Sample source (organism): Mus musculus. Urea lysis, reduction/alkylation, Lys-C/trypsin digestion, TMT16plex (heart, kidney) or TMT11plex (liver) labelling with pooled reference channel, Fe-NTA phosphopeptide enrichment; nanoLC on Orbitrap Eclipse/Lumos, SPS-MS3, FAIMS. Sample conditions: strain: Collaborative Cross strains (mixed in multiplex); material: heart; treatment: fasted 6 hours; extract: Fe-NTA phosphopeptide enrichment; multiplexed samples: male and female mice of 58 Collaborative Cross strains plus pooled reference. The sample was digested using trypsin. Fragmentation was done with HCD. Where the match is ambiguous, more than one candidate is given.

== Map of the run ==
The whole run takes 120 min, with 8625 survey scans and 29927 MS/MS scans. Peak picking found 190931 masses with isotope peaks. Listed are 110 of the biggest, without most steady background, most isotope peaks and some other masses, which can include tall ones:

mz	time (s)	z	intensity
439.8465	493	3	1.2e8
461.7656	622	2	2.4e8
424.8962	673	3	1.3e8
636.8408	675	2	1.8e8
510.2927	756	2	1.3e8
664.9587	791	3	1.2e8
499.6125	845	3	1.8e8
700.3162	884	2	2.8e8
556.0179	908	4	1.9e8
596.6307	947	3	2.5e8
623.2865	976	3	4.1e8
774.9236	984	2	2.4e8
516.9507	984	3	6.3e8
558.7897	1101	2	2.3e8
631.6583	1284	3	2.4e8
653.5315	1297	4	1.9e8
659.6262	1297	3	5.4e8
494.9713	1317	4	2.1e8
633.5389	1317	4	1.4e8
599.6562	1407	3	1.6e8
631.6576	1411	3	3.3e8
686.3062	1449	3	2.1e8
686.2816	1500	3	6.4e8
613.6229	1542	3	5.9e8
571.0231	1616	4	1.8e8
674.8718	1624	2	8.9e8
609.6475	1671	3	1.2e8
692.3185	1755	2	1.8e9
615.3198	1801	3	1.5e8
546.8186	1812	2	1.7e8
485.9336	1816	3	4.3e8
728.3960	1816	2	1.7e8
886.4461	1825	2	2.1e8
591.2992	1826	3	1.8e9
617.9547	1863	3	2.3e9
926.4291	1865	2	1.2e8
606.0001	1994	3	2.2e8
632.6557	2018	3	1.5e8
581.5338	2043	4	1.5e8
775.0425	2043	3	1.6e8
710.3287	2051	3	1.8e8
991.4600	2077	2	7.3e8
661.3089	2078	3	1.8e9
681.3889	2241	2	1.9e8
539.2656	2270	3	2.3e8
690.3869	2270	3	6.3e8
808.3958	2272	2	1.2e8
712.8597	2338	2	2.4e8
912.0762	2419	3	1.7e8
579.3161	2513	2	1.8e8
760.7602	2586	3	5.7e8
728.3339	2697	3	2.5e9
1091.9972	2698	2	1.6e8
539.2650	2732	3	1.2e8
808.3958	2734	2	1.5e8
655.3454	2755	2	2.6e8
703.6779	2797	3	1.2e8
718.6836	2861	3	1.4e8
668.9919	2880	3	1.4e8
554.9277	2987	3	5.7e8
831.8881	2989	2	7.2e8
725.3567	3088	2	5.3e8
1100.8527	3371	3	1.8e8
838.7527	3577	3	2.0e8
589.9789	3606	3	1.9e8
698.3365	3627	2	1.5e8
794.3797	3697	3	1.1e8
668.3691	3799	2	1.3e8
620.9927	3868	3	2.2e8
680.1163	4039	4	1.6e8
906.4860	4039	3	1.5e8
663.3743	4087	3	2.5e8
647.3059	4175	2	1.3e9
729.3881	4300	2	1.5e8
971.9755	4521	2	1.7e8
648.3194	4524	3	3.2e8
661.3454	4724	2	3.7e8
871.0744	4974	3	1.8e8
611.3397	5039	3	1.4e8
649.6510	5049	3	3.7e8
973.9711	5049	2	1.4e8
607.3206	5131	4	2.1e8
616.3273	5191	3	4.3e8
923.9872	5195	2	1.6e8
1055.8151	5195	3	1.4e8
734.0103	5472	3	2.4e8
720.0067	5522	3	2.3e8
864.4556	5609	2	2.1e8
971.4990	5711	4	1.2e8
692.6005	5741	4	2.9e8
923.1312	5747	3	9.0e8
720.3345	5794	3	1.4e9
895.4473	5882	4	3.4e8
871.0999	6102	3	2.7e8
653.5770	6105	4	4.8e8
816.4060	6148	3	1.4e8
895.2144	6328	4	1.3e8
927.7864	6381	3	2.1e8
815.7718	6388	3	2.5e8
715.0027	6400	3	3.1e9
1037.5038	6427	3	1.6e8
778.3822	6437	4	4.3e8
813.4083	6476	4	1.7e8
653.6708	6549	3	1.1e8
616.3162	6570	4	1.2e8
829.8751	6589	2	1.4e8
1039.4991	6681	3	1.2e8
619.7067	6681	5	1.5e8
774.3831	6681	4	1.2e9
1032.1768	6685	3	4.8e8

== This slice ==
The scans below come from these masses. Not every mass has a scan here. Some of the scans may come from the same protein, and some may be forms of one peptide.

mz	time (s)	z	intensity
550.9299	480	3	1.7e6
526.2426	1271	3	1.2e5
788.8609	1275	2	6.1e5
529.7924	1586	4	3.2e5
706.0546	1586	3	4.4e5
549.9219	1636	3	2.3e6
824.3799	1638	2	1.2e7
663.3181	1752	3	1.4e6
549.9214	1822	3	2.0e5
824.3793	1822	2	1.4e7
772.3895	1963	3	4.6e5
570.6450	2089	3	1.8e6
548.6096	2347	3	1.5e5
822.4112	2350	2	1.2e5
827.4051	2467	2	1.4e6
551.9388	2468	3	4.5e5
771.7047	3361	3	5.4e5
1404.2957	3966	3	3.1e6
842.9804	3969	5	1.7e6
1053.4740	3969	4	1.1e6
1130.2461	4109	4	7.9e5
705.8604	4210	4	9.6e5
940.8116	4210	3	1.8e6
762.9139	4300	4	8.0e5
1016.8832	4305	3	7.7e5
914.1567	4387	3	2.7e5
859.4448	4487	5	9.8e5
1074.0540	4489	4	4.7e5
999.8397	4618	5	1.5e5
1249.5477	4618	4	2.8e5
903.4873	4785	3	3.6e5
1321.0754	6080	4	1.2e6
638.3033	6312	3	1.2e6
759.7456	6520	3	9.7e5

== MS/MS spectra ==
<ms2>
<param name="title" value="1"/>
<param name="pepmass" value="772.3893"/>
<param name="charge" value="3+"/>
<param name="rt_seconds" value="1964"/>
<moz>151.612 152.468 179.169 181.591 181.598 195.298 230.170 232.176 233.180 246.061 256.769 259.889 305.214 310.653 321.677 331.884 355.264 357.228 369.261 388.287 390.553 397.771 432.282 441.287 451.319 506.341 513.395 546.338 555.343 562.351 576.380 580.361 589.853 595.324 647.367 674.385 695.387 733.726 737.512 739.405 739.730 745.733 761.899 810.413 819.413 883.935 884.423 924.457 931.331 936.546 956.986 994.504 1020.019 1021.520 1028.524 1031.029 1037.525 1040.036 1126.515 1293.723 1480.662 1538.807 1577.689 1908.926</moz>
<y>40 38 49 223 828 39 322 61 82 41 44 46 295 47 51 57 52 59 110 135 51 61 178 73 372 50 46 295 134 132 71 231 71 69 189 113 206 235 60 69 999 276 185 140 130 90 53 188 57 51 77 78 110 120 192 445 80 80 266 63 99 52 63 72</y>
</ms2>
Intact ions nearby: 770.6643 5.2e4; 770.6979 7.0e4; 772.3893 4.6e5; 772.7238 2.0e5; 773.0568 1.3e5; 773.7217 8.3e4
Best hit: [+304.2071]-K[+304.2071]GS[+79.9663]LDSDNDDEK[+304.2071]
Estimated probability: 0.99
Could also be: -
Protein: a variant or close relative of Electrogenic sodium bicarbonate cotransporter 1 (Slc4a4, O88343)
Labelled peaks: intact tag = 305.214; b1++ = 369.261; b2++ = 397.771; b3-H3PO4++ = 432.282; y1 = 451.319; b5-H3PO4++ = 546.338; y2-H2O = 562.351; y2 = 580.361; b6-H3PO4++ = 589.853; b5++ = 595.324; b7-H3PO4++ = 647.367; y3 = 695.387; b1 = 737.512; precursor-H3PO4+++ = 739.730; b9-H3PO4++ = 761.899; y4 = 810.413; b10-H3PO4++ = 819.413; b11-H3PO4++ = 883.935; y5 = 924.457; y7 = 1126.515; b7-H3PO4 = 1293.723; y11-H3PO4 = 1480.662

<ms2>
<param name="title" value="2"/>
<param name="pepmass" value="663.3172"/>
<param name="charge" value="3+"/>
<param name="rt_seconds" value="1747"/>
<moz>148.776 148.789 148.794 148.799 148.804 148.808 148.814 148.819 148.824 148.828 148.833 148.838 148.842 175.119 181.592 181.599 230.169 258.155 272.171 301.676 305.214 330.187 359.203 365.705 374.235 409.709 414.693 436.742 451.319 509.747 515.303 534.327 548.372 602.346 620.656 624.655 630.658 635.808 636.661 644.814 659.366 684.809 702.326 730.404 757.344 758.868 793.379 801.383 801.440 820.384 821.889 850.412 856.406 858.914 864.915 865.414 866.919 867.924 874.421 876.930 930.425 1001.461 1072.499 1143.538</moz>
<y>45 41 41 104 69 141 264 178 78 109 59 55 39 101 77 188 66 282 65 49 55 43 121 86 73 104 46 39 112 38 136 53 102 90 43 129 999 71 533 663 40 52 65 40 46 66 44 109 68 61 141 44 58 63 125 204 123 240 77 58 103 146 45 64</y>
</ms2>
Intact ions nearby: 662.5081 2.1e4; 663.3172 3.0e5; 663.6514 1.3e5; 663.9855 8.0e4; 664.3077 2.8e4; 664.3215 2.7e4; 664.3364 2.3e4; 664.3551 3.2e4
Best hit: [+304.2071]-S[+79.9663]LDGAAAAESTDRSPR
Estimated probability: 0.99
Could also be: -
Protein: Protein 4.1 (Epb41, P48193)
Labelled peaks: y1 = 175.119; y4++ = 258.155; y2 = 272.171; intact tag = 305.214; y3 = 359.203; y7++ = 409.709; y9++ = 509.747; y4 = 515.303; b3-H3PO4 = 602.346; precursor-H3PO4+++ = 630.658; y13-H2O++ = 635.808; y13++ = 644.814; b4-H3PO4 = 659.366; y14++ = 702.326; b5-H3PO4 = 730.404; b4 = 757.344; y15++ = 758.868; y7-NH3 = 801.383; b6-H3PO4 = 801.440; y8-NH3 = 930.425; y9-NH3 = 1001.461; y10-NH3 = 1072.499; y11-NH3 = 1143.538

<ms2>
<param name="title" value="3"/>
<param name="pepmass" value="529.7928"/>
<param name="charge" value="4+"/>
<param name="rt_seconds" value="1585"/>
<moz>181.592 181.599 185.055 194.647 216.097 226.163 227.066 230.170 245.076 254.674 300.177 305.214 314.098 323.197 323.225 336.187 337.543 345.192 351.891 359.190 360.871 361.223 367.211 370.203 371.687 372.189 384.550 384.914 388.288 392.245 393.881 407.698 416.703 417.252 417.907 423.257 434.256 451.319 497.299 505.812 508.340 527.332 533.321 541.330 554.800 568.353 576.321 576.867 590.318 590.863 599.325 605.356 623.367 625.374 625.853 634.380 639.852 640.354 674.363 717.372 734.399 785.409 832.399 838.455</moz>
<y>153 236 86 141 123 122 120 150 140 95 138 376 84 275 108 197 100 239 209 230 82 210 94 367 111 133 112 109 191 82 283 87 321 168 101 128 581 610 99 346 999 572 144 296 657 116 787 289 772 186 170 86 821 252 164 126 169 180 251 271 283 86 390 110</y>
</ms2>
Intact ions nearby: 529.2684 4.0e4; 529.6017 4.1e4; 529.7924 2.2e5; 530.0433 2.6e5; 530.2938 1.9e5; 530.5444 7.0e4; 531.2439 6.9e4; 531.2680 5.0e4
Best hit: [+304.2071]-RS[+79.9663]RPLNAVSQDGK[+304.2071]
Estimated probability: 0.99
Could also be: -
Protein: Y-box-binding protein 3 (Ybx3, Q9JKB3)
Labelled peaks: internal SQ = 216.097; y1++ = 226.163; y2++ = 254.674; intact tag = 305.214; y4-H2O++ = 367.211; b6+++ = 370.203; internal NAVS = 372.189; b4-H3PO4++ = 392.245; b7+++ = 393.881; y1 = 451.319; b6-H3PO4++ = 505.812; y2 = 508.340; b7-H3PO4++ = 541.330; b6++ = 554.800; b7++ = 590.318; b8-H3PO4++ = 590.863; y3-H2O = 605.356; y3 = 623.367; b9-H3PO4++ = 634.380; b8++ = 639.852; b8++ iso1 = 640.354; b9-H2O++ = 674.363; y4-NH3 = 734.399; y5 = 838.455

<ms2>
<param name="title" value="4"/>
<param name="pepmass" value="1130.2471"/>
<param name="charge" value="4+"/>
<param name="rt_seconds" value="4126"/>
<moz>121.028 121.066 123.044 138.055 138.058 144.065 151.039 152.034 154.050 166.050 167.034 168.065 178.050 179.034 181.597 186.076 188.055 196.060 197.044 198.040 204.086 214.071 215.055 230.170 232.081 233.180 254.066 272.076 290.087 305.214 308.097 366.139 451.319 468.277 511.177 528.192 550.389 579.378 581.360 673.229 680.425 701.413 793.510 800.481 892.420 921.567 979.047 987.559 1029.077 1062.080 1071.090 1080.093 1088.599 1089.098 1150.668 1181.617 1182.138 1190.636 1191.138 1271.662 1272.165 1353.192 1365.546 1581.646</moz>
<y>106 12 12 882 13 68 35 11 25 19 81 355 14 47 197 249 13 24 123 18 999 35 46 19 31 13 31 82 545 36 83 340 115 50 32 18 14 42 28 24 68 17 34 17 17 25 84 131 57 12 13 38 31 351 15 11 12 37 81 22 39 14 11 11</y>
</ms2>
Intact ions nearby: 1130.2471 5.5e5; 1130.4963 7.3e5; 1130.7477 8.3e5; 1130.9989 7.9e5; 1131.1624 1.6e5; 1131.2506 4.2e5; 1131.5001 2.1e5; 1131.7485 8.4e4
Best hit: [+304.2071]-YLN[+2543.8526]ETQQLTQK[+304.2071]
Estimated probability: 0.90
Could also be: -
Protein: Murinoglobulin-1 (Mug1, P28665)
Labelled peaks: oxonium HexNAc fragment = 138.055; oxonium HexNAc fragment = 144.065; oxonium HexNAc-2H2O = 168.065; oxonium HexNAc-H2O = 186.076; oxonium HexNAc = 204.086; oxonium NeuGc-H2O = 290.087; intact tag = 305.214; oxonium NeuGc = 308.097; oxonium HexHexNAc = 366.139; y1 = 451.319; b1 = 468.277; oxonium Hex2HexNAc = 528.192; y2 = 579.378; b2 = 581.360; y3 = 680.425; y4 = 793.510; y5 = 921.567; Y0++ = 987.559; Y1++ = 1089.098; y7 = 1150.668; b7 = 1181.617; Y2++ = 1190.636; Y2++ iso1 = 1191.138; Y3++ = 1271.662; Y3++ iso1 = 1272.165

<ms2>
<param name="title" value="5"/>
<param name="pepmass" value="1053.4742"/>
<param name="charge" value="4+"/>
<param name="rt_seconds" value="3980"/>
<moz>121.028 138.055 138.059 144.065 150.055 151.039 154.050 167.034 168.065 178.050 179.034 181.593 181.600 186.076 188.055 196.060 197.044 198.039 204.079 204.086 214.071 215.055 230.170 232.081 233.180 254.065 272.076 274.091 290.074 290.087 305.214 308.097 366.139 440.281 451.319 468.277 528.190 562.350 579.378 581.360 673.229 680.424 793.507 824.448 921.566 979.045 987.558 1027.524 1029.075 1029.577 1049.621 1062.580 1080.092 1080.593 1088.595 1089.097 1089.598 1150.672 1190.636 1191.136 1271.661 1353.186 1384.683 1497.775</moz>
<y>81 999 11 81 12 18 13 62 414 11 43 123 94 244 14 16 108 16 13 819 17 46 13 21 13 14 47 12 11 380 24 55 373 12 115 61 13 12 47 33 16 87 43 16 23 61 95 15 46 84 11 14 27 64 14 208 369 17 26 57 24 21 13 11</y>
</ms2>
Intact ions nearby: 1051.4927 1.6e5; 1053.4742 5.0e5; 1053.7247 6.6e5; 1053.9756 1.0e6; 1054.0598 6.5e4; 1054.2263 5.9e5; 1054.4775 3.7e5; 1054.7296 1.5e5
Best hit: [+304.2071]-YLN[+2236.7623]ETQQLTQK[+304.2071]
Estimated probability: 0.90
Could also be: -
Protein: Murinoglobulin-1 (Mug1, P28665)
Labelled peaks: oxonium HexNAc fragment = 138.055; oxonium HexNAc fragment = 144.065; oxonium HexNAc-2H2O = 168.065; oxonium HexNAc-H2O = 186.076; oxonium HexNAc = 204.086; oxonium NeuGc-H2O = 290.087; intact tag = 305.214; oxonium NeuGc = 308.097; oxonium HexHexNAc = 366.139; a1 = 440.281; y1 = 451.319; b1 = 468.277; oxonium Hex2HexNAc = 528.190; y2-NH3 = 562.350; y2 = 579.378; b2 = 581.360; y3 = 680.424; y4 = 793.507; b4 = 824.448; y5 = 921.566; Y0++ = 987.558; y6 = 1049.621; Y1++ = 1089.097; Y1++ iso1 = 1089.598; y7 = 1150.672; Y2++ = 1190.636; Y2++ iso1 = 1191.136; Y3++ = 1271.661

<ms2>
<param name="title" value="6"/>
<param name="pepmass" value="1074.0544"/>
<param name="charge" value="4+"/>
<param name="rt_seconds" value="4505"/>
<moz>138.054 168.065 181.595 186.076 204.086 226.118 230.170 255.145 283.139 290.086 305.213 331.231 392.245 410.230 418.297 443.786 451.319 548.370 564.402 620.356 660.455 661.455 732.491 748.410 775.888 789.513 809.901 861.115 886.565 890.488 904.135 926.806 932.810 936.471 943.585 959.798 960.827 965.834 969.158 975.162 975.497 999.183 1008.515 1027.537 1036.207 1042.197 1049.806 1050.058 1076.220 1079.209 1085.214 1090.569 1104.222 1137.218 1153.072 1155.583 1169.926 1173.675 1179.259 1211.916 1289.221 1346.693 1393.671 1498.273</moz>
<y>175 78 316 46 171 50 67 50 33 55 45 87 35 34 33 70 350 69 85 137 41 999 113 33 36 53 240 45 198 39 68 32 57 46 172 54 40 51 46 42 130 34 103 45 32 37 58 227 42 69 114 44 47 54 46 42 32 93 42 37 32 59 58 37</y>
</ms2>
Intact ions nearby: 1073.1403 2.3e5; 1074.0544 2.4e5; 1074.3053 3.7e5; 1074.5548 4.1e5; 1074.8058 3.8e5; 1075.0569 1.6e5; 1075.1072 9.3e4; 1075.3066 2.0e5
Best hit: [+304.2071]-SLDGAAAAESTDRS[+79.9663]PRPTSAPAIAQSQVTEGPGAPIK[+304.2071]
Estimated probability: 0.85
Could also be: -
Protein: Protein 4.1 (Epb41, P48193)
Labelled peaks: internal PGA = 226.118; internal GPGA = 283.139; intact tag = 305.213; y3++ = 331.231; b1 = 392.245; y6++ = 443.786; y1 = 451.319; y2 = 564.402; b3 = 620.356; y3 = 661.455; y4 = 732.491; b5 = 748.410; y5 = 789.513; b14-H3PO4++ = 809.901; y6 = 886.565; b7 = 890.488; b16-H3PO4++ = 936.471; y7 = 943.585; b9 = 1090.569; y9 = 1173.675; y23++ = 1289.221; b12 = 1393.671

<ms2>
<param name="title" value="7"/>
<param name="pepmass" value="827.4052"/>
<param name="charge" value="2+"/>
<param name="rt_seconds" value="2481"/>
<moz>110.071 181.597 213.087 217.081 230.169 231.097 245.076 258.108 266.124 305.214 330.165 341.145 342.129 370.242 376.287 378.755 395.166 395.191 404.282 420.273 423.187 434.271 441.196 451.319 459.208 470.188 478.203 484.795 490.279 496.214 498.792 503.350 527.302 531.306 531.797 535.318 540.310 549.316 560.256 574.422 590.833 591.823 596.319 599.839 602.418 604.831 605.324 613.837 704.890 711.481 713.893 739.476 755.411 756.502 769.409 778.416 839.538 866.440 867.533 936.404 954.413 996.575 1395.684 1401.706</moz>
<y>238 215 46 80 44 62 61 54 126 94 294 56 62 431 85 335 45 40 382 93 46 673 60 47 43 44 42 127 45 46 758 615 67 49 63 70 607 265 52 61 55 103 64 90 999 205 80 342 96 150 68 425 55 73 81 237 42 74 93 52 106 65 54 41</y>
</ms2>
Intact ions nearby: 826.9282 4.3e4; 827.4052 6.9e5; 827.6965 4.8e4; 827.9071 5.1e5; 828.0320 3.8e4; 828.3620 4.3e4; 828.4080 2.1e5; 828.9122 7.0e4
Best hit: [+304.2071]-VVVHQETEIS[+79.9663]E
Estimated probability: 0.95
Could also be: -
Protein: Protein 4.1 (Epb41, P48193)
Labelled peaks: imm H = 110.071; internal ET-H2O = 213.087; y2-H3PO4 = 217.081; internal ET = 231.097; internal QE = 258.108; internal HQ = 266.124; intact tag = 305.214; y3-H3PO4 = 330.165; a1 = 376.287; internal HQE = 395.166; b1 = 404.282; b5++ = 434.271; y4-H3PO4 = 459.208; b6-NH3++ = 490.279; internal HQET = 496.214; b6++ = 498.792; b2 = 503.350; b7-H2O++ = 540.310; b7++ = 549.316; y5-H3PO4 = 560.256; a3 = 574.422; b3 = 602.418; b8-H2O++ = 604.831; b8-NH3++ = 605.324; b8++ = 613.837; b10-H3PO4++ = 704.890; a4 = 711.481; b4 = 739.476; precursor-H3PO4++ = 778.416; a5 = 839.538; b5 = 867.533; y8-H3PO4 = 954.413; b6 = 996.575

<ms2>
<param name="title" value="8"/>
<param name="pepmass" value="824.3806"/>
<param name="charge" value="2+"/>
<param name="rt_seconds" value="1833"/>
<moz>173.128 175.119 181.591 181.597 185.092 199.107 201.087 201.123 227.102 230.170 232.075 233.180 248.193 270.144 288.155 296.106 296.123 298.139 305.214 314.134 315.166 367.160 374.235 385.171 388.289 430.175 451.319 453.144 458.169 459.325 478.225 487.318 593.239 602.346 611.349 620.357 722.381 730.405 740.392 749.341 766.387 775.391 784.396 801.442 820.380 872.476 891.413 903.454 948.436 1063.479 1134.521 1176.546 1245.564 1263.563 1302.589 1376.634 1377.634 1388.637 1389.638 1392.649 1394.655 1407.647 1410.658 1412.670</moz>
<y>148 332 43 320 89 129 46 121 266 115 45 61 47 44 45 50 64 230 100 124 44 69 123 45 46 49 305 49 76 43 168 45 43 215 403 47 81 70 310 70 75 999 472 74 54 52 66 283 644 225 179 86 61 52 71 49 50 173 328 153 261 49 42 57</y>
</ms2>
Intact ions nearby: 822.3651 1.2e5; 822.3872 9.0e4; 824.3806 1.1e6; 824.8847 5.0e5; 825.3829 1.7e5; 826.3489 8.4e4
Best hit: [+304.2071]-S[+79.9663]LDGAAAAESTDR
Estimated probability: 0.99
Could also be: -
Protein: Protein 4.1 (Epb41, P48193)
Labelled peaks: y1 = 175.119; intact tag = 305.214; y4 = 478.225; b2-H3PO4 = 487.318; b3-H3PO4 = 602.346; b5-H3PO4 = 730.405; y7 = 749.341; precursor-H3PO4++ = 775.391; b6-H3PO4 = 801.442; y8 = 820.380; b7-H3PO4 = 872.476; y9 = 891.413; y10 = 948.436; y12 = 1176.546

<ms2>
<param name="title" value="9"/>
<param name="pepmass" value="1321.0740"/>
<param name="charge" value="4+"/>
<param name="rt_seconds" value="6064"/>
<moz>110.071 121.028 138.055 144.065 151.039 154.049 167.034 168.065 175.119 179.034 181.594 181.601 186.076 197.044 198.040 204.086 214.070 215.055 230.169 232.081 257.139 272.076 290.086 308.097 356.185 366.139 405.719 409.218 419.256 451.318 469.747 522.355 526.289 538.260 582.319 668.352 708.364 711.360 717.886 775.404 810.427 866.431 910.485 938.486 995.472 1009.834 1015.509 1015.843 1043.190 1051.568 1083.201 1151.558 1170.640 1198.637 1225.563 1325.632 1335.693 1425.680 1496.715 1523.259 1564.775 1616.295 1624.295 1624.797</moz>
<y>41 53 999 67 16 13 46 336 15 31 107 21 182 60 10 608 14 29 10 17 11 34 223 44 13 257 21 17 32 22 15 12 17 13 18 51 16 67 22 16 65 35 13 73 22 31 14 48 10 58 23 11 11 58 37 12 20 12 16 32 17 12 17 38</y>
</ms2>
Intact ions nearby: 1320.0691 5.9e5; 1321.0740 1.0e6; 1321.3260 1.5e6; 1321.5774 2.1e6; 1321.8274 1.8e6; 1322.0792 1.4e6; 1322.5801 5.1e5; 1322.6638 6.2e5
Best hit: [+304.2071]-NYEVQLFHVN[+2236.7623]ATVTEEGTGLEFSR
Estimated probability: 0.90
Could also be: -
Protein: Murinoglobulin-1 (Mug1, P28665)
Labelled peaks: imm H = 110.071; oxonium HexNAc fragment = 138.055; oxonium HexNAc fragment = 144.065; oxonium HexNAc-2H2O = 168.065; y1 = 175.119; oxonium HexNAc-H2O = 186.076; oxonium HexNAc = 204.086; oxonium NeuGc-H2O = 290.086; oxonium NeuGc = 308.097; oxonium HexHexNAc = 366.139; y3 = 409.218; b1 = 419.256; y4 = 538.260; b2 = 582.319; b8++ = 668.352; y6 = 708.364; b3 = 711.360; b9++ = 717.886; b4 = 810.427; y8 = 866.431; b13++ = 910.485; b5 = 938.486; y9 = 995.472; Y0+++ = 1015.509; Y0+++ iso1 = 1015.843; b6 = 1051.568; Y1+++ = 1083.201; a7 = 1170.640; b7 = 1198.637; y11 = 1225.563; b8 = 1335.693; y13 = 1425.680; y14 = 1496.715; Y1++ = 1624.295; Y1++ iso1 = 1624.797

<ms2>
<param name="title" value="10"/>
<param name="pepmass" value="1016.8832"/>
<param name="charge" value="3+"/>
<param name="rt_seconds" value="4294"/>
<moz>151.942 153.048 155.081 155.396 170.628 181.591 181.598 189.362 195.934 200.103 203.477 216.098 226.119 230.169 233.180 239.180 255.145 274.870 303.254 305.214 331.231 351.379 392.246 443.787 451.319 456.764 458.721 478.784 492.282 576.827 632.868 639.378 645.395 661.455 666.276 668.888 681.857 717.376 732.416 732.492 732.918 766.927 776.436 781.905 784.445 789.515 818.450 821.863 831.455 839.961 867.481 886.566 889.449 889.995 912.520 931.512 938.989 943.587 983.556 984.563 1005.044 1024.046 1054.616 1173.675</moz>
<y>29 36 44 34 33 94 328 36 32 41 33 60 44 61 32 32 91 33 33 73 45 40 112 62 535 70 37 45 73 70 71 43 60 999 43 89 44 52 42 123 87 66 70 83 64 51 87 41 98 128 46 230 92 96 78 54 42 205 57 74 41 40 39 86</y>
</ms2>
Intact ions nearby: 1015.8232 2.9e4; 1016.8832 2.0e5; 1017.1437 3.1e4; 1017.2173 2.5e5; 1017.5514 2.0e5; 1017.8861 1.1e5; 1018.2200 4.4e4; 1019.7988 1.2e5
Against scan 6, the neutral mass is about 1244.56 Da lighter. The peaks in common include that scan's y3, y3++, y4, y5, y6, y6++, y7 and y9.
Best hit: [+304.2071]-SPRPTS[+79.9663]APAIAQSQVTEGPGAPIK[+304.2071]
Estimated probability: 0.75
Could also be: [+304.2071]-SPRPT[+79.9663]SAPAIAQSQVTEGPGAPIK[+304.2071] - 0.25
Localization is not certain.
Protein: Protein 4.1 (Epb41, P48193)
Labelled peaks (top candidate): internal GP = 155.081; internal AQ = 200.103; internal QS = 216.098; internal PGA = 226.119; intact tag = 305.214; y3++ = 331.231; b1 = 392.246; y6++ = 443.787; y1 = 451.319; b6-H3PO4++ = 456.764; b7-H3PO4++ = 492.282; b10-H3PO4++ = 632.868; b3 = 645.395; y3 = 661.455; b10++ = 681.857; b11++ = 717.376; b12-H3PO4++ = 732.416; y4 = 732.492; y5 = 789.515; b14-H3PO4++ = 839.961; y6 = 886.566; b6-H3PO4 = 912.520; y7 = 943.587; b7-H3PO4 = 983.556; y17++ = 984.563; y8-H2O = 1054.616; y9 = 1173.675

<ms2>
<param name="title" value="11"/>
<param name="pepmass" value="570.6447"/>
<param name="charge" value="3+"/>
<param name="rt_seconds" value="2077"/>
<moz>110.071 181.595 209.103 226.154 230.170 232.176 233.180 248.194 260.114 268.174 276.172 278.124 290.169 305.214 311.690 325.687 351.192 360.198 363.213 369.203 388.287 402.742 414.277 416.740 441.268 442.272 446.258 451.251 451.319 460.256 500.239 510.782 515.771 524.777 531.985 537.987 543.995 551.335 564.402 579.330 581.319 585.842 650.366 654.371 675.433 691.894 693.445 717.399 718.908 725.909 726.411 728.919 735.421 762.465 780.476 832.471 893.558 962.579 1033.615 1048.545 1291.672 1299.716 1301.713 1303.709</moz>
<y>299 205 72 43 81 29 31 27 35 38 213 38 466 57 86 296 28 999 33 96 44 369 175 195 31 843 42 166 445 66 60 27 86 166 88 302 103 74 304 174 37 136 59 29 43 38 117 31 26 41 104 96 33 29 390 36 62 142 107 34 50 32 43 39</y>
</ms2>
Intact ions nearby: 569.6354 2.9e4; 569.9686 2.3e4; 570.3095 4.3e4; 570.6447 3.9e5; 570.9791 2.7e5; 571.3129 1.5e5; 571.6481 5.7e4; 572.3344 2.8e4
Best hit: [+304.2071]-HHAS[+79.9663]ISELK[+304.2071]
Estimated probability: 0.99
Could also be: -
Protein: Protein 4.1 (Epb41, P48193)
Labelled peaks: imm H = 110.071; internal HA = 209.103; b2++ = 290.169; intact tag = 305.214; b3++ = 325.687; b4-H3PO4++ = 360.198; a1 = 414.277; b5-H3PO4++ = 416.740; b1 = 442.272; y1 = 451.319; b6-H3PO4++ = 460.256; b6-H2O++ = 500.239; b7-H3PO4++ = 524.777; precursor-H3PO4+++ = 537.987; a2 = 551.335; y2 = 564.402; b2 = 579.330; b8-H3PO4++ = 581.319; y8-H3PO4++ = 585.842; b3 = 650.366; y3-H2O = 675.433; y3 = 693.445; y4-H2O = 762.465; y4 = 780.476; b5-H3PO4 = 832.471; y5 = 893.558; y6-H3PO4 = 962.579; y7-H3PO4 = 1033.615; b7-H3PO4 = 1048.545

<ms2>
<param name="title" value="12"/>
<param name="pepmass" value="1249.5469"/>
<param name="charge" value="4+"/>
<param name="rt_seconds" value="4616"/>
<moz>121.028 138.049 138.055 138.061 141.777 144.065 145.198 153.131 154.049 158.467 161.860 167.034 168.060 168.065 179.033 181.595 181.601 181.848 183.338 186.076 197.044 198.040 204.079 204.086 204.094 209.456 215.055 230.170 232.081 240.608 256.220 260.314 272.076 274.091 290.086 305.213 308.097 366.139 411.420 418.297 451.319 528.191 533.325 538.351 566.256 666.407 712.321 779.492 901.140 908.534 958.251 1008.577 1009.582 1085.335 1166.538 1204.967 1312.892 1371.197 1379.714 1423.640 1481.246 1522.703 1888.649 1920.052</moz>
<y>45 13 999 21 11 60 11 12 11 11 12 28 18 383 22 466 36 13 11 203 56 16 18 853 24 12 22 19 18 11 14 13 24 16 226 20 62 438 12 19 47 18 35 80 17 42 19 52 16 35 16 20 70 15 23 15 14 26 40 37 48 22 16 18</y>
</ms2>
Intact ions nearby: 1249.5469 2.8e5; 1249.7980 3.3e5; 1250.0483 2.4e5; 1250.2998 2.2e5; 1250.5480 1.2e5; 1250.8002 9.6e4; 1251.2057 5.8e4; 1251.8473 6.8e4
Best hit: [+304.2071]-LDNNGC[+57.0215]STQEVNITELQSK[+304.2071] + an N-glycan of composition HexNAc4Hex5NeuGc2 (+2236.762 Da) (site open)
Estimated probability: 0.90
Could also be: -
Protein: Murinoglobulin-1 (Mug1, P28665) (or a close relative)
Labelled peaks: oxonium HexNAc fragment = 138.055; oxonium HexNAc fragment = 144.065; oxonium HexNAc-2H2O = 168.065; oxonium HexNAc-H2O = 186.076; oxonium HexNAc = 204.086; oxonium NeuGc-H2O = 290.086; intact tag = 305.213; oxonium NeuGc = 308.097; oxonium HexHexNAc = 366.139; b1 = 418.297; y1 = 451.319; oxonium Hex2HexNAc = 528.191; b2 = 533.325; y2 = 538.351; y3 = 666.407; y4 = 779.492; y5 = 908.534; y6 = 1009.582; b8 = 1166.538; Y0++ = 1379.714; b10 = 1423.640; Y1++ = 1481.246; b11 = 1522.703

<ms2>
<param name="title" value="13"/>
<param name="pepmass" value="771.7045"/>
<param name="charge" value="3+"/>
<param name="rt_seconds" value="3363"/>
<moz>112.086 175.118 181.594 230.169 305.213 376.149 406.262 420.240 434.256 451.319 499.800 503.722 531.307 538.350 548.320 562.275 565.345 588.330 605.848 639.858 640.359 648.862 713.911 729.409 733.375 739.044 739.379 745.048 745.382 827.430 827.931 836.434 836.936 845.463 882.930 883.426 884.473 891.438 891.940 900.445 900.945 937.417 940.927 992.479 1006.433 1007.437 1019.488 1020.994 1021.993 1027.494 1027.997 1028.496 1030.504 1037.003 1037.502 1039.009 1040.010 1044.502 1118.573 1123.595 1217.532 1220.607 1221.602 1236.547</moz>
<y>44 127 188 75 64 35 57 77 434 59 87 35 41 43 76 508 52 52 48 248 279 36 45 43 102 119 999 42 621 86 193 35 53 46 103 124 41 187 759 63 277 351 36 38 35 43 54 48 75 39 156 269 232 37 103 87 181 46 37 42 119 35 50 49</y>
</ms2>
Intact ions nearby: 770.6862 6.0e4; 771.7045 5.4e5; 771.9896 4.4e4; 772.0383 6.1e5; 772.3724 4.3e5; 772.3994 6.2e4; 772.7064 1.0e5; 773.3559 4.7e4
Best hit: [+304.2071]-EPPTIRPNS[+79.9663]PYDLC[+57.0215]NR
Estimated probability: 0.99
Could also be: -
Protein: Ubiquitin carboxyl-terminal hydrolase 28 (Usp28, Q5I043)
Labelled peaks: imm R-NH3 = 112.086; y1 = 175.118; intact tag = 305.213; internal PYD = 376.149; a1 = 406.262; b1 = 434.256; b6++ = 499.800; y8-H3PO4++ = 503.722; b2 = 531.307; b7++ = 548.320; y4 = 562.275; internal PPTIR = 565.345; b9-H3PO4++ = 639.858; b9-H3PO4++ iso1 = 640.359; b4 = 729.409; precursor-H3PO4+++ = 739.044; b12-H3PO4++ = 827.430; y15-H3PO4++ = 891.438; y7 = 937.417; y8-H3PO4 = 1006.433; y8-H3PO4 iso1 = 1007.437; y10-H3PO4 = 1217.532

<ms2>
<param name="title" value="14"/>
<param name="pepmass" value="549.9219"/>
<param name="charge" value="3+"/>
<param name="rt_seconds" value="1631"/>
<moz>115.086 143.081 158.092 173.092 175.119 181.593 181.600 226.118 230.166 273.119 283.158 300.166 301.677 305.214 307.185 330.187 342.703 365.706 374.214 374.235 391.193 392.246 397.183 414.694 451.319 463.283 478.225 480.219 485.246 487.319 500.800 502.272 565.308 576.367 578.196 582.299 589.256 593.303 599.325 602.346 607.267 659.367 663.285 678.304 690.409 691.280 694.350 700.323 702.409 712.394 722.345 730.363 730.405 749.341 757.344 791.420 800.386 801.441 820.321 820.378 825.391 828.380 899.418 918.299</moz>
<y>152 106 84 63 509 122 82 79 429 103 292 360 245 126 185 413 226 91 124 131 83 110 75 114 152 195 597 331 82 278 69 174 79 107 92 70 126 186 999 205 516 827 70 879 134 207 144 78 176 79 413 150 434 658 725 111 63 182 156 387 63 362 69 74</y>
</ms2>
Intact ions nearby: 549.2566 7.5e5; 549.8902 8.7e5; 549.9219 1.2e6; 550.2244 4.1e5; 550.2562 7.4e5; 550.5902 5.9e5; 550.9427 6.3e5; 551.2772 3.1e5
Same neutral mass as scan 8, at another charge, but 3 min earlier. The peaks in common include scan 8's y1, y4, y7 and y8.
Best hit: [+304.2071]-S[+79.9663]LDGAAAAESTDR
Estimated probability: 0.99
Could also be: -
Protein: Protein 4.1 (Epb41, P48193)
Labelled peaks: internal AA-CO = 115.086; internal AA = 143.081; y1-NH3 = 158.092; y1 = 175.119; y2-NH3 = 273.119; intact tag = 305.214; y3 = 391.193; y4 = 478.225; b2-H3PO4 = 487.319; y5-H2O = 589.256; b3-H3PO4 = 602.346; y5 = 607.267; b4-H3PO4 = 659.367; y6 = 678.304; b3 = 700.323; b5-H3PO4 = 730.405; y7 = 749.341; b4 = 757.344; a5 = 800.386; b6-H3PO4 = 801.441; y8 = 820.378; b5 = 828.380; b6 = 899.418

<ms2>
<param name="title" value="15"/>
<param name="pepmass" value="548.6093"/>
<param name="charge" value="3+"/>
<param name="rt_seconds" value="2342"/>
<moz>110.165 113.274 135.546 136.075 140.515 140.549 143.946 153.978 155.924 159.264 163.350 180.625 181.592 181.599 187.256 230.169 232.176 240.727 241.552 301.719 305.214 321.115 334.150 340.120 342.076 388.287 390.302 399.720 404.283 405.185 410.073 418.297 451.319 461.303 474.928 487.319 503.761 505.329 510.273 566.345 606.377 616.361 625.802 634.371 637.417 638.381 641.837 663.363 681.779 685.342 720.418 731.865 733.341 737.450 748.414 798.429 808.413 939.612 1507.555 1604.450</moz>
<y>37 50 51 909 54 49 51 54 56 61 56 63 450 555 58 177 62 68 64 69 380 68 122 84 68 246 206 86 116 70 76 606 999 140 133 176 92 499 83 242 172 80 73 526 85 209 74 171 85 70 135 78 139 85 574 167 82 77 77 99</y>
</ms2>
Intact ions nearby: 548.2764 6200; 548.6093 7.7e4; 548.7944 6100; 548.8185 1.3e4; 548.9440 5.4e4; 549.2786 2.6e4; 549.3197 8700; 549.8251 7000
Best hit: [+304.2071]-ISENYS[+79.9663]DK[+304.2071]
Estimated probability: 0.99
Could also be: -
Protein: Electrogenic sodium bicarbonate cotransporter 1 (Slc4a4, O88343)
Labelled peaks: imm Y = 136.075; intact tag = 305.214; a1 = 390.302; y4-H3PO4++ = 399.720; b1 = 418.297; y1 = 451.319; b2-H2O = 487.319; b2 = 505.329; y2 = 566.345; a3 = 606.377; b3-H2O = 616.361; b3 = 634.371; a4 = 720.418; y3 = 733.341; b4 = 748.414; y4-H3PO4 = 798.429

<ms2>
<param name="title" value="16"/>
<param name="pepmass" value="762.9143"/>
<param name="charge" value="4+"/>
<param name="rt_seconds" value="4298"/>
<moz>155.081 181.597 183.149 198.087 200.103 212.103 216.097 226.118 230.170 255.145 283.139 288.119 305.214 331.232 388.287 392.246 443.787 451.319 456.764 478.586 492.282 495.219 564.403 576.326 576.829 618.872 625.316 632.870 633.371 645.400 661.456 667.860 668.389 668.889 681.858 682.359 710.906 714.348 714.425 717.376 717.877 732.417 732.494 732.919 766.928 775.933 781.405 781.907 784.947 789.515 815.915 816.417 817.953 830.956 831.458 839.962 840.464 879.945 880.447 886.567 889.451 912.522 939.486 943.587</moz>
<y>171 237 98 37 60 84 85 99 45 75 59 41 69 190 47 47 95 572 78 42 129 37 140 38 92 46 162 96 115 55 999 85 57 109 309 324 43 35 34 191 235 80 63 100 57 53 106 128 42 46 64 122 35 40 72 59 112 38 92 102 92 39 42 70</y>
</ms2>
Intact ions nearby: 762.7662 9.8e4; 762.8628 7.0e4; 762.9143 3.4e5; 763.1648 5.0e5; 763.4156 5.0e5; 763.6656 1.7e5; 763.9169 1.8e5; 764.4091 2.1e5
Compared with scan 6, the neutral mass is about 1244.56 Da lighter. Shared peaks include scan 6's y2, y3, y3++, y4, y5, y6, y6++ and y7.
Best hit: [+304.2071]-SPRPTS[+79.9663]APAIAQSQVTEGPGAPIK[+304.2071]
Estimated probability: 0.75
Could also be: [+304.2071]-SPRPT[+79.9663]SAPAIAQSQVTEGPGAPIK[+304.2071] - 0.25
Localization is not certain.
Protein: Protein 4.1 (Epb41, P48193)
Labelled peaks (top candidate): internal GP = 155.081; internal QS-H2O = 198.087; internal AQ = 200.103; internal GPG = 212.103; internal QS = 216.097; internal PGA = 226.118; internal GPGA = 283.139; internal TEG = 288.119; intact tag = 305.214; y3++ = 331.232; b1 = 392.246; y6++ = 443.787; y1 = 451.319; b6-H3PO4++ = 456.764; b7-H3PO4++ = 492.282; y2 = 564.403; b9-H3PO4++ = 576.326; b9++ = 625.316; b10-H3PO4++ = 632.870; b10-H3PO4++ iso1 = 633.371; b3 = 645.400; y3 = 661.456; b11-H3PO4++ = 668.389; b10++ = 681.858; b10++ iso1 = 682.359; b11++ = 717.376; b11++ iso1 = 717.877; b12-H3PO4++ = 732.417; y4 = 732.494; b12-H3PO4++ iso1 = 732.919; b13-H3PO4++ = 775.933; b12++ = 781.405; b12++ iso1 = 781.907; y5 = 789.515; b13-H2O++ = 815.915; b13-H2O++ iso1 = 816.417; b14-H3PO4++ = 839.962; b14-H3PO4++ iso1 = 840.464; b14-H2O++ = 879.945; y6 = 886.567; b6-H3PO4 = 912.522; y7 = 943.587

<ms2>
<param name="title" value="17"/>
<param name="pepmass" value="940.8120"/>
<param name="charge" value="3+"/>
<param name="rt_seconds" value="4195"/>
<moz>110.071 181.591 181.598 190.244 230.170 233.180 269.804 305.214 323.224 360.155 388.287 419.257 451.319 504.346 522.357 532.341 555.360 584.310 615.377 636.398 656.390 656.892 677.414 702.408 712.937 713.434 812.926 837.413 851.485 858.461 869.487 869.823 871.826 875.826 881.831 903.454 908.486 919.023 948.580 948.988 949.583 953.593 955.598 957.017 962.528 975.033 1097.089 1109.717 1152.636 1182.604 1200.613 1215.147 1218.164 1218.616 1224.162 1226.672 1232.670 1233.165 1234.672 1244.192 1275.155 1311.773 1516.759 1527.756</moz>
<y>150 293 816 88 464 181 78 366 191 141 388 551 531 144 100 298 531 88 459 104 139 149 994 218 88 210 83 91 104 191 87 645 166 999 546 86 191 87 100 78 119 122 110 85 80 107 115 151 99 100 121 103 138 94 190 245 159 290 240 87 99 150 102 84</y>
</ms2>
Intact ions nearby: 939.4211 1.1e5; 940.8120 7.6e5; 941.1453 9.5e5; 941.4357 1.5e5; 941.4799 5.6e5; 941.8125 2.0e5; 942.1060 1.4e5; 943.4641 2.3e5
Best hit: [+304.2071]-NLT[+79.9663]SSS[+79.9663]LNDISDK[+304.2071]PEK[+304.2071]
Estimated probability: 0.30
Could also be: [+304.2071]-NLT[+79.9663]SS[+79.9663]SLNDISDK[+304.2071]PEK[+304.2071] - 0.30; [+304.2071]-NLTS[+79.9663]S[+79.9663]SLNDISDK[+304.2071]PEK[+304.2071] - 0.15; [+304.2071]-NLTS[+79.9663]SS[+79.9663]LNDISDK[+304.2071]PEK[+304.2071] - 0.10
Localization is not certain.
Protein: Electrogenic sodium bicarbonate cotransporter 1 (Slc4a4, O88343)
Labelled peaks (top candidate): intact tag = 305.214; b1 = 419.257; y1 = 451.319; a2 = 504.346; b2 = 532.341; y4++ = 555.360; b3-H3PO4 = 615.377; y6++ = 656.390; y6++ iso1 = 656.892; y3 = 677.414; b4-H3PO4 = 702.408; y7++ = 712.937; y4 = 1109.717; y6 = 1311.773

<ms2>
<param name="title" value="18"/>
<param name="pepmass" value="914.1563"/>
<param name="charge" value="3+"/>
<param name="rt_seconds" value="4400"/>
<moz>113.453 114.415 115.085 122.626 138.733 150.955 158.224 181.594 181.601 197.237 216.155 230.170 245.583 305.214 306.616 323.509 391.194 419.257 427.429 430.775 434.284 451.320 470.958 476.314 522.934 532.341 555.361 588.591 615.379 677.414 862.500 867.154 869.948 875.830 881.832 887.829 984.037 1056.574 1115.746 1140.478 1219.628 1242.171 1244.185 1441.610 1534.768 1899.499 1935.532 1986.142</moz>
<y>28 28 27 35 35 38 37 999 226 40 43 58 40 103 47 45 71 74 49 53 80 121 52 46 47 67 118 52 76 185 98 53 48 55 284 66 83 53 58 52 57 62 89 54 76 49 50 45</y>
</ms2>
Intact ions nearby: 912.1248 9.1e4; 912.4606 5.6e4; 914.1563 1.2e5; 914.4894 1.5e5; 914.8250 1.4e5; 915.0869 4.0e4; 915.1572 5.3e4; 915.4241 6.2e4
Best hit: [+304.2071]-NLT[+79.9663]SSSLNDISDK[+304.2071]PEK[+304.2071]
Estimated probability: 0.30
Could also be: [+304.2071]-NLTSS[+79.9663]SLNDISDK[+304.2071]PEK[+304.2071] - 0.20; [+304.2071]-NLTS[+79.9663]SSLNDISDK[+304.2071]PEK[+304.2071] - 0.15; [+304.2071]-NLTSSSLNDIS[+79.9663]DK[+304.2071]PEK[+304.2071] - 0.10
Localization is not certain.
Protein: Electrogenic sodium bicarbonate cotransporter 1 (Slc4a4, O88343), if the peptide is right
Labelled peaks (top candidate): intact tag = 305.214; b1 = 419.257; y1 = 451.320; b2 = 532.341; y4++ = 555.361; b3-H3PO4 = 615.379; y3 = 677.414

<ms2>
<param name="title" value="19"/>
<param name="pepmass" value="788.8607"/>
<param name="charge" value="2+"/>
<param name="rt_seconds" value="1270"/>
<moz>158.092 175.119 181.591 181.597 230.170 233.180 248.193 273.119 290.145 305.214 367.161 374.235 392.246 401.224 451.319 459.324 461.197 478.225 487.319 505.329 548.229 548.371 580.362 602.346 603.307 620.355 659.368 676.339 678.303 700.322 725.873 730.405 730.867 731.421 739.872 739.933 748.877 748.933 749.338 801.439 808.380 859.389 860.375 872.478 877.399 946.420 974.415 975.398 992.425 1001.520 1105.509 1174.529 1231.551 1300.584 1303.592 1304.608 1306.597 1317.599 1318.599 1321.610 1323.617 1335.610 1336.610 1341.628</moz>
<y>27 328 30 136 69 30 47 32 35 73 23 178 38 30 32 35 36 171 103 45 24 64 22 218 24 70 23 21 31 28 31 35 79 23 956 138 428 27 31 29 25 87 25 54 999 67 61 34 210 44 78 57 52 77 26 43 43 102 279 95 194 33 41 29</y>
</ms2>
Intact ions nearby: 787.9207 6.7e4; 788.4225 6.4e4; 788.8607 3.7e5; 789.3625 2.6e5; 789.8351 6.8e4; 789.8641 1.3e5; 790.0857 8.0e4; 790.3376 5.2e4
Best hit: [+304.2071]-S[+79.9663]LDGAAAESTDR
Estimated probability: 0.99
Could also be: -
Protein: a variant or close relative of Protein 4.1 (Epb41, P48193)
Labelled peaks: y1-NH3 = 158.092; y1 = 175.119; y2-NH3 = 273.119; y2 = 290.145; intact tag = 305.214; y4-NH3 = 461.197; y4 = 478.225; b2-H3PO4 = 487.319; b3-H3PO4 = 602.346; b4-H3PO4 = 659.368; y6 = 678.303; b3 = 700.322; b5-H3PO4 = 730.405; precursor-H3PO4++ = 739.872; y7 = 749.338; b6-H3PO4 = 801.439; y9-H2O = 859.389; y9-NH3 = 860.375; b7-H3PO4 = 872.478; y9 = 877.399; y10-H2O = 974.415; y10-NH3 = 975.398; y10 = 992.425; b8-H3PO4 = 1001.520; y11 = 1105.509

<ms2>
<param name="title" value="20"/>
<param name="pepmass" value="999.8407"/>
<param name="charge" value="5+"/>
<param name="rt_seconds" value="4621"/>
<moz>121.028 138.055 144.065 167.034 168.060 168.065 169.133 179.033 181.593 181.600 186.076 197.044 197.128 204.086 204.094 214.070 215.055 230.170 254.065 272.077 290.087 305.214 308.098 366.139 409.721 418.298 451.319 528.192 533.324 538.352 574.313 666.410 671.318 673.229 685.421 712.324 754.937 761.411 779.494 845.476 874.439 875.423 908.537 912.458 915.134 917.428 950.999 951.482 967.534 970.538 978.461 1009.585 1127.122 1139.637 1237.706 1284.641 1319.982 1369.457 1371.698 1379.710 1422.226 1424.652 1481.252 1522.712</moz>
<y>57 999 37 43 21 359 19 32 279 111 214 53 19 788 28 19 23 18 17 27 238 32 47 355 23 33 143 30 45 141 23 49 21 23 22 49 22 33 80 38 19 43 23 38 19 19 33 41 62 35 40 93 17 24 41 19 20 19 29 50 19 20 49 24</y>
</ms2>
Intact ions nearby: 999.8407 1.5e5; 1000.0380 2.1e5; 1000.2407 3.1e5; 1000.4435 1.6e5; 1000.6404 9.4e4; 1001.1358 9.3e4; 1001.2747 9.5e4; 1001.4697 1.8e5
Best hit: [+304.2071]-LDNNGC[+57.0215]STQEVNITELQSK[+304.2071], carrying an N-glycan of composition HexNAc4Hex5NeuGc2 (+2236.762 Da) at an undetermined site
Estimated probability: 0.90
Could also be: -
Protein: Murinoglobulin-1 (Mug1, P28665) (or a close relative)
Labelled peaks: oxonium HexNAc fragment = 138.055; oxonium HexNAc fragment = 144.065; oxonium HexNAc-2H2O = 168.065; oxonium HexNAc-H2O = 186.076; oxonium HexNAc = 204.086; oxonium NeuGc-H2O = 290.087; intact tag = 305.214; oxonium NeuGc = 308.098; oxonium HexHexNAc = 366.139; b1 = 418.298; y1 = 451.319; oxonium Hex2HexNAc = 528.192; b2 = 533.324; y2 = 538.352; y3 = 666.410; b4 = 761.411; y4 = 779.494; y5 = 908.537; b6 = 978.461; y6 = 1009.585; Y0++ = 1379.710; Y1++ = 1481.252; b11 = 1522.712

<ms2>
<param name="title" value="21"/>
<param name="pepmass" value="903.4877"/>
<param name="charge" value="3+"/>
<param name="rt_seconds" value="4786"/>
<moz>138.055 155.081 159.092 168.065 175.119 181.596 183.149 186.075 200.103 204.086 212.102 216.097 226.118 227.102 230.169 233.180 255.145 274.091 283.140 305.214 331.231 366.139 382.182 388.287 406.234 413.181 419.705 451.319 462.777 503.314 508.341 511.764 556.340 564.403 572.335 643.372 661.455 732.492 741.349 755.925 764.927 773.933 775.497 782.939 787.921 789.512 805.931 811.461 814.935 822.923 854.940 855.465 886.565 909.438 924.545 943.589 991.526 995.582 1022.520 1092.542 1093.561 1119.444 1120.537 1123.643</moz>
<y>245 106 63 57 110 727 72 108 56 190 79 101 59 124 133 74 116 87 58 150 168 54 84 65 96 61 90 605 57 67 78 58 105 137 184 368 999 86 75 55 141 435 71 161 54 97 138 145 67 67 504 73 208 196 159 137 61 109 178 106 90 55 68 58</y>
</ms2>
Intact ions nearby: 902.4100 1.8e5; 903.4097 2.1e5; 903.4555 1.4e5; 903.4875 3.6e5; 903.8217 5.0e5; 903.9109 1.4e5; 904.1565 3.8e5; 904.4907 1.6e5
Compared with scan 6, this peptide measures about 1584.75 Da lighter. Shared peaks include that scan's y1, y2, y3, y3++, y4, y5, y6 and y7.
Best hit: [+304.2071]-PTS[+79.9663]APAIAQSQVTEGPGAPIK[+304.2071]
Estimated probability: 0.95
Could also be: -
Protein: Protein 4.1 (Epb41, P48193)
Labelled peaks: internal GP = 155.081; internal AQ = 200.103; internal GPG = 212.102; internal QS = 216.097; internal PGA = 226.118; internal GPGA = 283.140; intact tag = 305.214; y3++ = 331.231; y1 = 451.319; b2 = 503.314; y2 = 564.403; b3-H3PO4 = 572.335; b4-H3PO4 = 643.372; y3 = 661.455; y4 = 732.492; b4 = 741.349; y5 = 789.512; b6-H3PO4 = 811.461; y6 = 886.565; b6 = 909.438; b7-H3PO4 = 924.545; y7 = 943.589; b8-H3PO4 = 995.582; b7 = 1022.520; b8 = 1093.561; b9-H3PO4 = 1123.643

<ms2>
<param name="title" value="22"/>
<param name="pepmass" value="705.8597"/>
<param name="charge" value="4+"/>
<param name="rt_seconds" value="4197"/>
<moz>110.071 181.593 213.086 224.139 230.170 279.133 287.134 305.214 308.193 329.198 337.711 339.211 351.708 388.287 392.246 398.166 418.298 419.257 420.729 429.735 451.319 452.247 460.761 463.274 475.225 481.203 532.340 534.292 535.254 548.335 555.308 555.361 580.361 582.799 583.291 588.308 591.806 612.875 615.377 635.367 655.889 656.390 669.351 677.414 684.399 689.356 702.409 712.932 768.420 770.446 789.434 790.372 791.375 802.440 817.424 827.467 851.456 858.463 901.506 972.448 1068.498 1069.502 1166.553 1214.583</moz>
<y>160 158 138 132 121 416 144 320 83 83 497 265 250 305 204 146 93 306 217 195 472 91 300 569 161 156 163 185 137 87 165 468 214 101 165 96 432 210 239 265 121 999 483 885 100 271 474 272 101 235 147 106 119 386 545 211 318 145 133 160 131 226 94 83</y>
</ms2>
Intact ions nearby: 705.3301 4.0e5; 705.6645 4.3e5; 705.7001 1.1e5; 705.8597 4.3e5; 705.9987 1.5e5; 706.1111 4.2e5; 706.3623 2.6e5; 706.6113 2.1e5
Best hit: [+304.2071]-NLT[+79.9663]SSS[+79.9663]LNDISDK[+304.2071]PEK[+304.2071]
Estimated probability: 0.75
Could also be: [+304.2071]-NLT[+79.9663]SS[+79.9663]SLNDISDK[+304.2071]PEK[+304.2071] - 0.10; [+304.2071]-NLTS[+79.9663]SS[+79.9663]LNDISDK[+304.2071]PEK[+304.2071] - 0.05
Localization is not certain.
Protein: Electrogenic sodium bicarbonate cotransporter 1 (Slc4a4, O88343)
Labelled peaks (top candidate): intact tag = 305.214; y3++ = 339.211; b1 = 419.257; y1 = 451.319; b2 = 532.340; y4++ = 555.361; y2 = 580.361; y5++ = 612.875; b3-H3PO4 = 615.377; internal SDK[+304.2071] = 635.367; y6++ = 656.390; y3 = 677.414; b4-H3PO4 = 702.409; y7++ = 712.932; y8++ = 770.446; b5-H3PO4 = 789.434; y9++ = 827.467

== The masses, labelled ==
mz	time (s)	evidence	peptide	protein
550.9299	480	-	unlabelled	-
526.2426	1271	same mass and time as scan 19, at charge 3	[+304.2071]-S[+79.9663]LDGAAAESTDR	a variant or close relative of Epb41
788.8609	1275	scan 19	[+304.2071]-S[+79.9663]LDGAAAESTDR	a variant or close relative of Epb41
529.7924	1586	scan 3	[+304.2071]-RS[+79.9663]RPLNAVSQDGK[+304.2071]	Ybx3
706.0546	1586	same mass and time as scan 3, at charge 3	[+304.2071]-RS[+79.9663]RPLNAVSQDGK[+304.2071]	Ybx3
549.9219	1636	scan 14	[+304.2071]-S[+79.9663]LDGAAAAESTDR	Epb41
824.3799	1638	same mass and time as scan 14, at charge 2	[+304.2071]-S[+79.9663]LDGAAAAESTDR	Epb41
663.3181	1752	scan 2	[+304.2071]-S[+79.9663]LDGAAAAESTDRSPR	Epb41
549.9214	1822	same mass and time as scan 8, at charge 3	[+304.2071]-S[+79.9663]LDGAAAAESTDR	Epb41
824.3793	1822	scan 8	[+304.2071]-S[+79.9663]LDGAAAAESTDR	Epb41
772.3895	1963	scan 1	[+304.2071]-K[+304.2071]GS[+79.9663]LDSDNDDEK[+304.2071]	a variant or close relative of Slc4a4
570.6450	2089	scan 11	[+304.2071]-HHAS[+79.9663]ISELK[+304.2071]	Epb41
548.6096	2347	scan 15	[+304.2071]-ISENYS[+79.9663]DK[+304.2071]	Slc4a4
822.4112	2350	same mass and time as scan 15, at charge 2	[+304.2071]-ISENYS[+79.9663]DK[+304.2071]	Slc4a4
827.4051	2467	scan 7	[+304.2071]-VVVHQETEIS[+79.9663]E	Epb41
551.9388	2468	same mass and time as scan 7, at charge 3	[+304.2071]-VVVHQETEIS[+79.9663]E	Epb41
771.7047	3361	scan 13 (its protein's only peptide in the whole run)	[+304.2071]-EPPTIRPNS[+79.9663]PYDLC[+57.0215]NR	Usp28 (rests on one peptide)
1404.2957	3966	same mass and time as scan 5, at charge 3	[+304.2071]-YLN[+2236.7623]ETQQLTQK[+304.2071]	Mug1
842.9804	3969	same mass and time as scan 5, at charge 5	[+304.2071]-YLN[+2236.7623]ETQQLTQK[+304.2071]	Mug1
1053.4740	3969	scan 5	[+304.2071]-YLN[+2236.7623]ETQQLTQK[+304.2071]	Mug1
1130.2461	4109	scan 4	[+304.2071]-YLN[+2543.8526]ETQQLTQK[+304.2071]	Mug1
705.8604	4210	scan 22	[+304.2071]-NLT[+79.9663]SSS[+79.9663]LNDISDK[+304.2071]PEK[+304.2071] (site uncertain)	Slc4a4
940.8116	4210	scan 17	[+304.2071]-NLT[+79.9663]SSS[+79.9663]LNDISDK[+304.2071]PEK[+304.2071] (site uncertain)	Slc4a4
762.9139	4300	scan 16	[+304.2071]-SPRPTS[+79.9663]APAIAQSQVTEGPGAPIK[+304.2071] (site uncertain)	Epb41
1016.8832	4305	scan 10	[+304.2071]-SPRPTS[+79.9663]APAIAQSQVTEGPGAPIK[+304.2071] (site uncertain)	Epb41
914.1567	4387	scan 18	[+304.2071]-NLT[+79.9663]SSSLNDISDK[+304.2071]PEK[+304.2071] (only a guess)	Slc4a4, if the peptide is right
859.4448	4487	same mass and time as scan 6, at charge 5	[+304.2071]-SLDGAAAAESTDRS[+79.9663]PRPTSAPAIAQSQVTEGPGAPIK[+304.2071]	Epb41
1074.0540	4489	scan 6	[+304.2071]-SLDGAAAAESTDRS[+79.9663]PRPTSAPAIAQSQVTEGPGAPIK[+304.2071]	Epb41
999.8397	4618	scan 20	[+304.2071]-LDNNGC[+57.0215]STQEVNITELQSK[+304.2071] with an N-glycan of composition HexNAc4Hex5NeuGc2 (+2236.762 Da); the site is not settled	Mug1 (or a close relative)
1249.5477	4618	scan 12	[+304.2071]-LDNNGC[+57.0215]STQEVNITELQSK[+304.2071] plus an N-glycan of composition HexNAc4Hex5NeuGc2 (+2236.762 Da), site not determined	Mug1 (or a close relative)
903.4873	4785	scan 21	[+304.2071]-PTS[+79.9663]APAIAQSQVTEGPGAPIK[+304.2071]	Epb41
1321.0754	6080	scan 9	[+304.2071]-NYEVQLFHVN[+2236.7623]ATVTEEGTGLEFSR	Mug1
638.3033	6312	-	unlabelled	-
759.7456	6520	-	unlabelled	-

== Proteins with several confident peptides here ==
- Scans 1, 15, 17 and 22: 3 peptides of Electrogenic sodium bicarbonate cotransporter 1 (Slc4a4, O88343) or of its close relatives. Scan 18 may belong here too.
- Scans 2, 6, 7, 8, 10, 11, 14, 16, 19 and 21: 8 peptides of Protein 4.1 (Epb41, P48193) or of its close relatives.
- Scans 4, 5, 9, 12 and 20: 3 peptides of Murinoglobulin-1 (Mug1, P28665). These scans cover residues 283-301, 304-327 and 991-1001 of its 1476 residues. 1 of the peptides could also come from a close relative.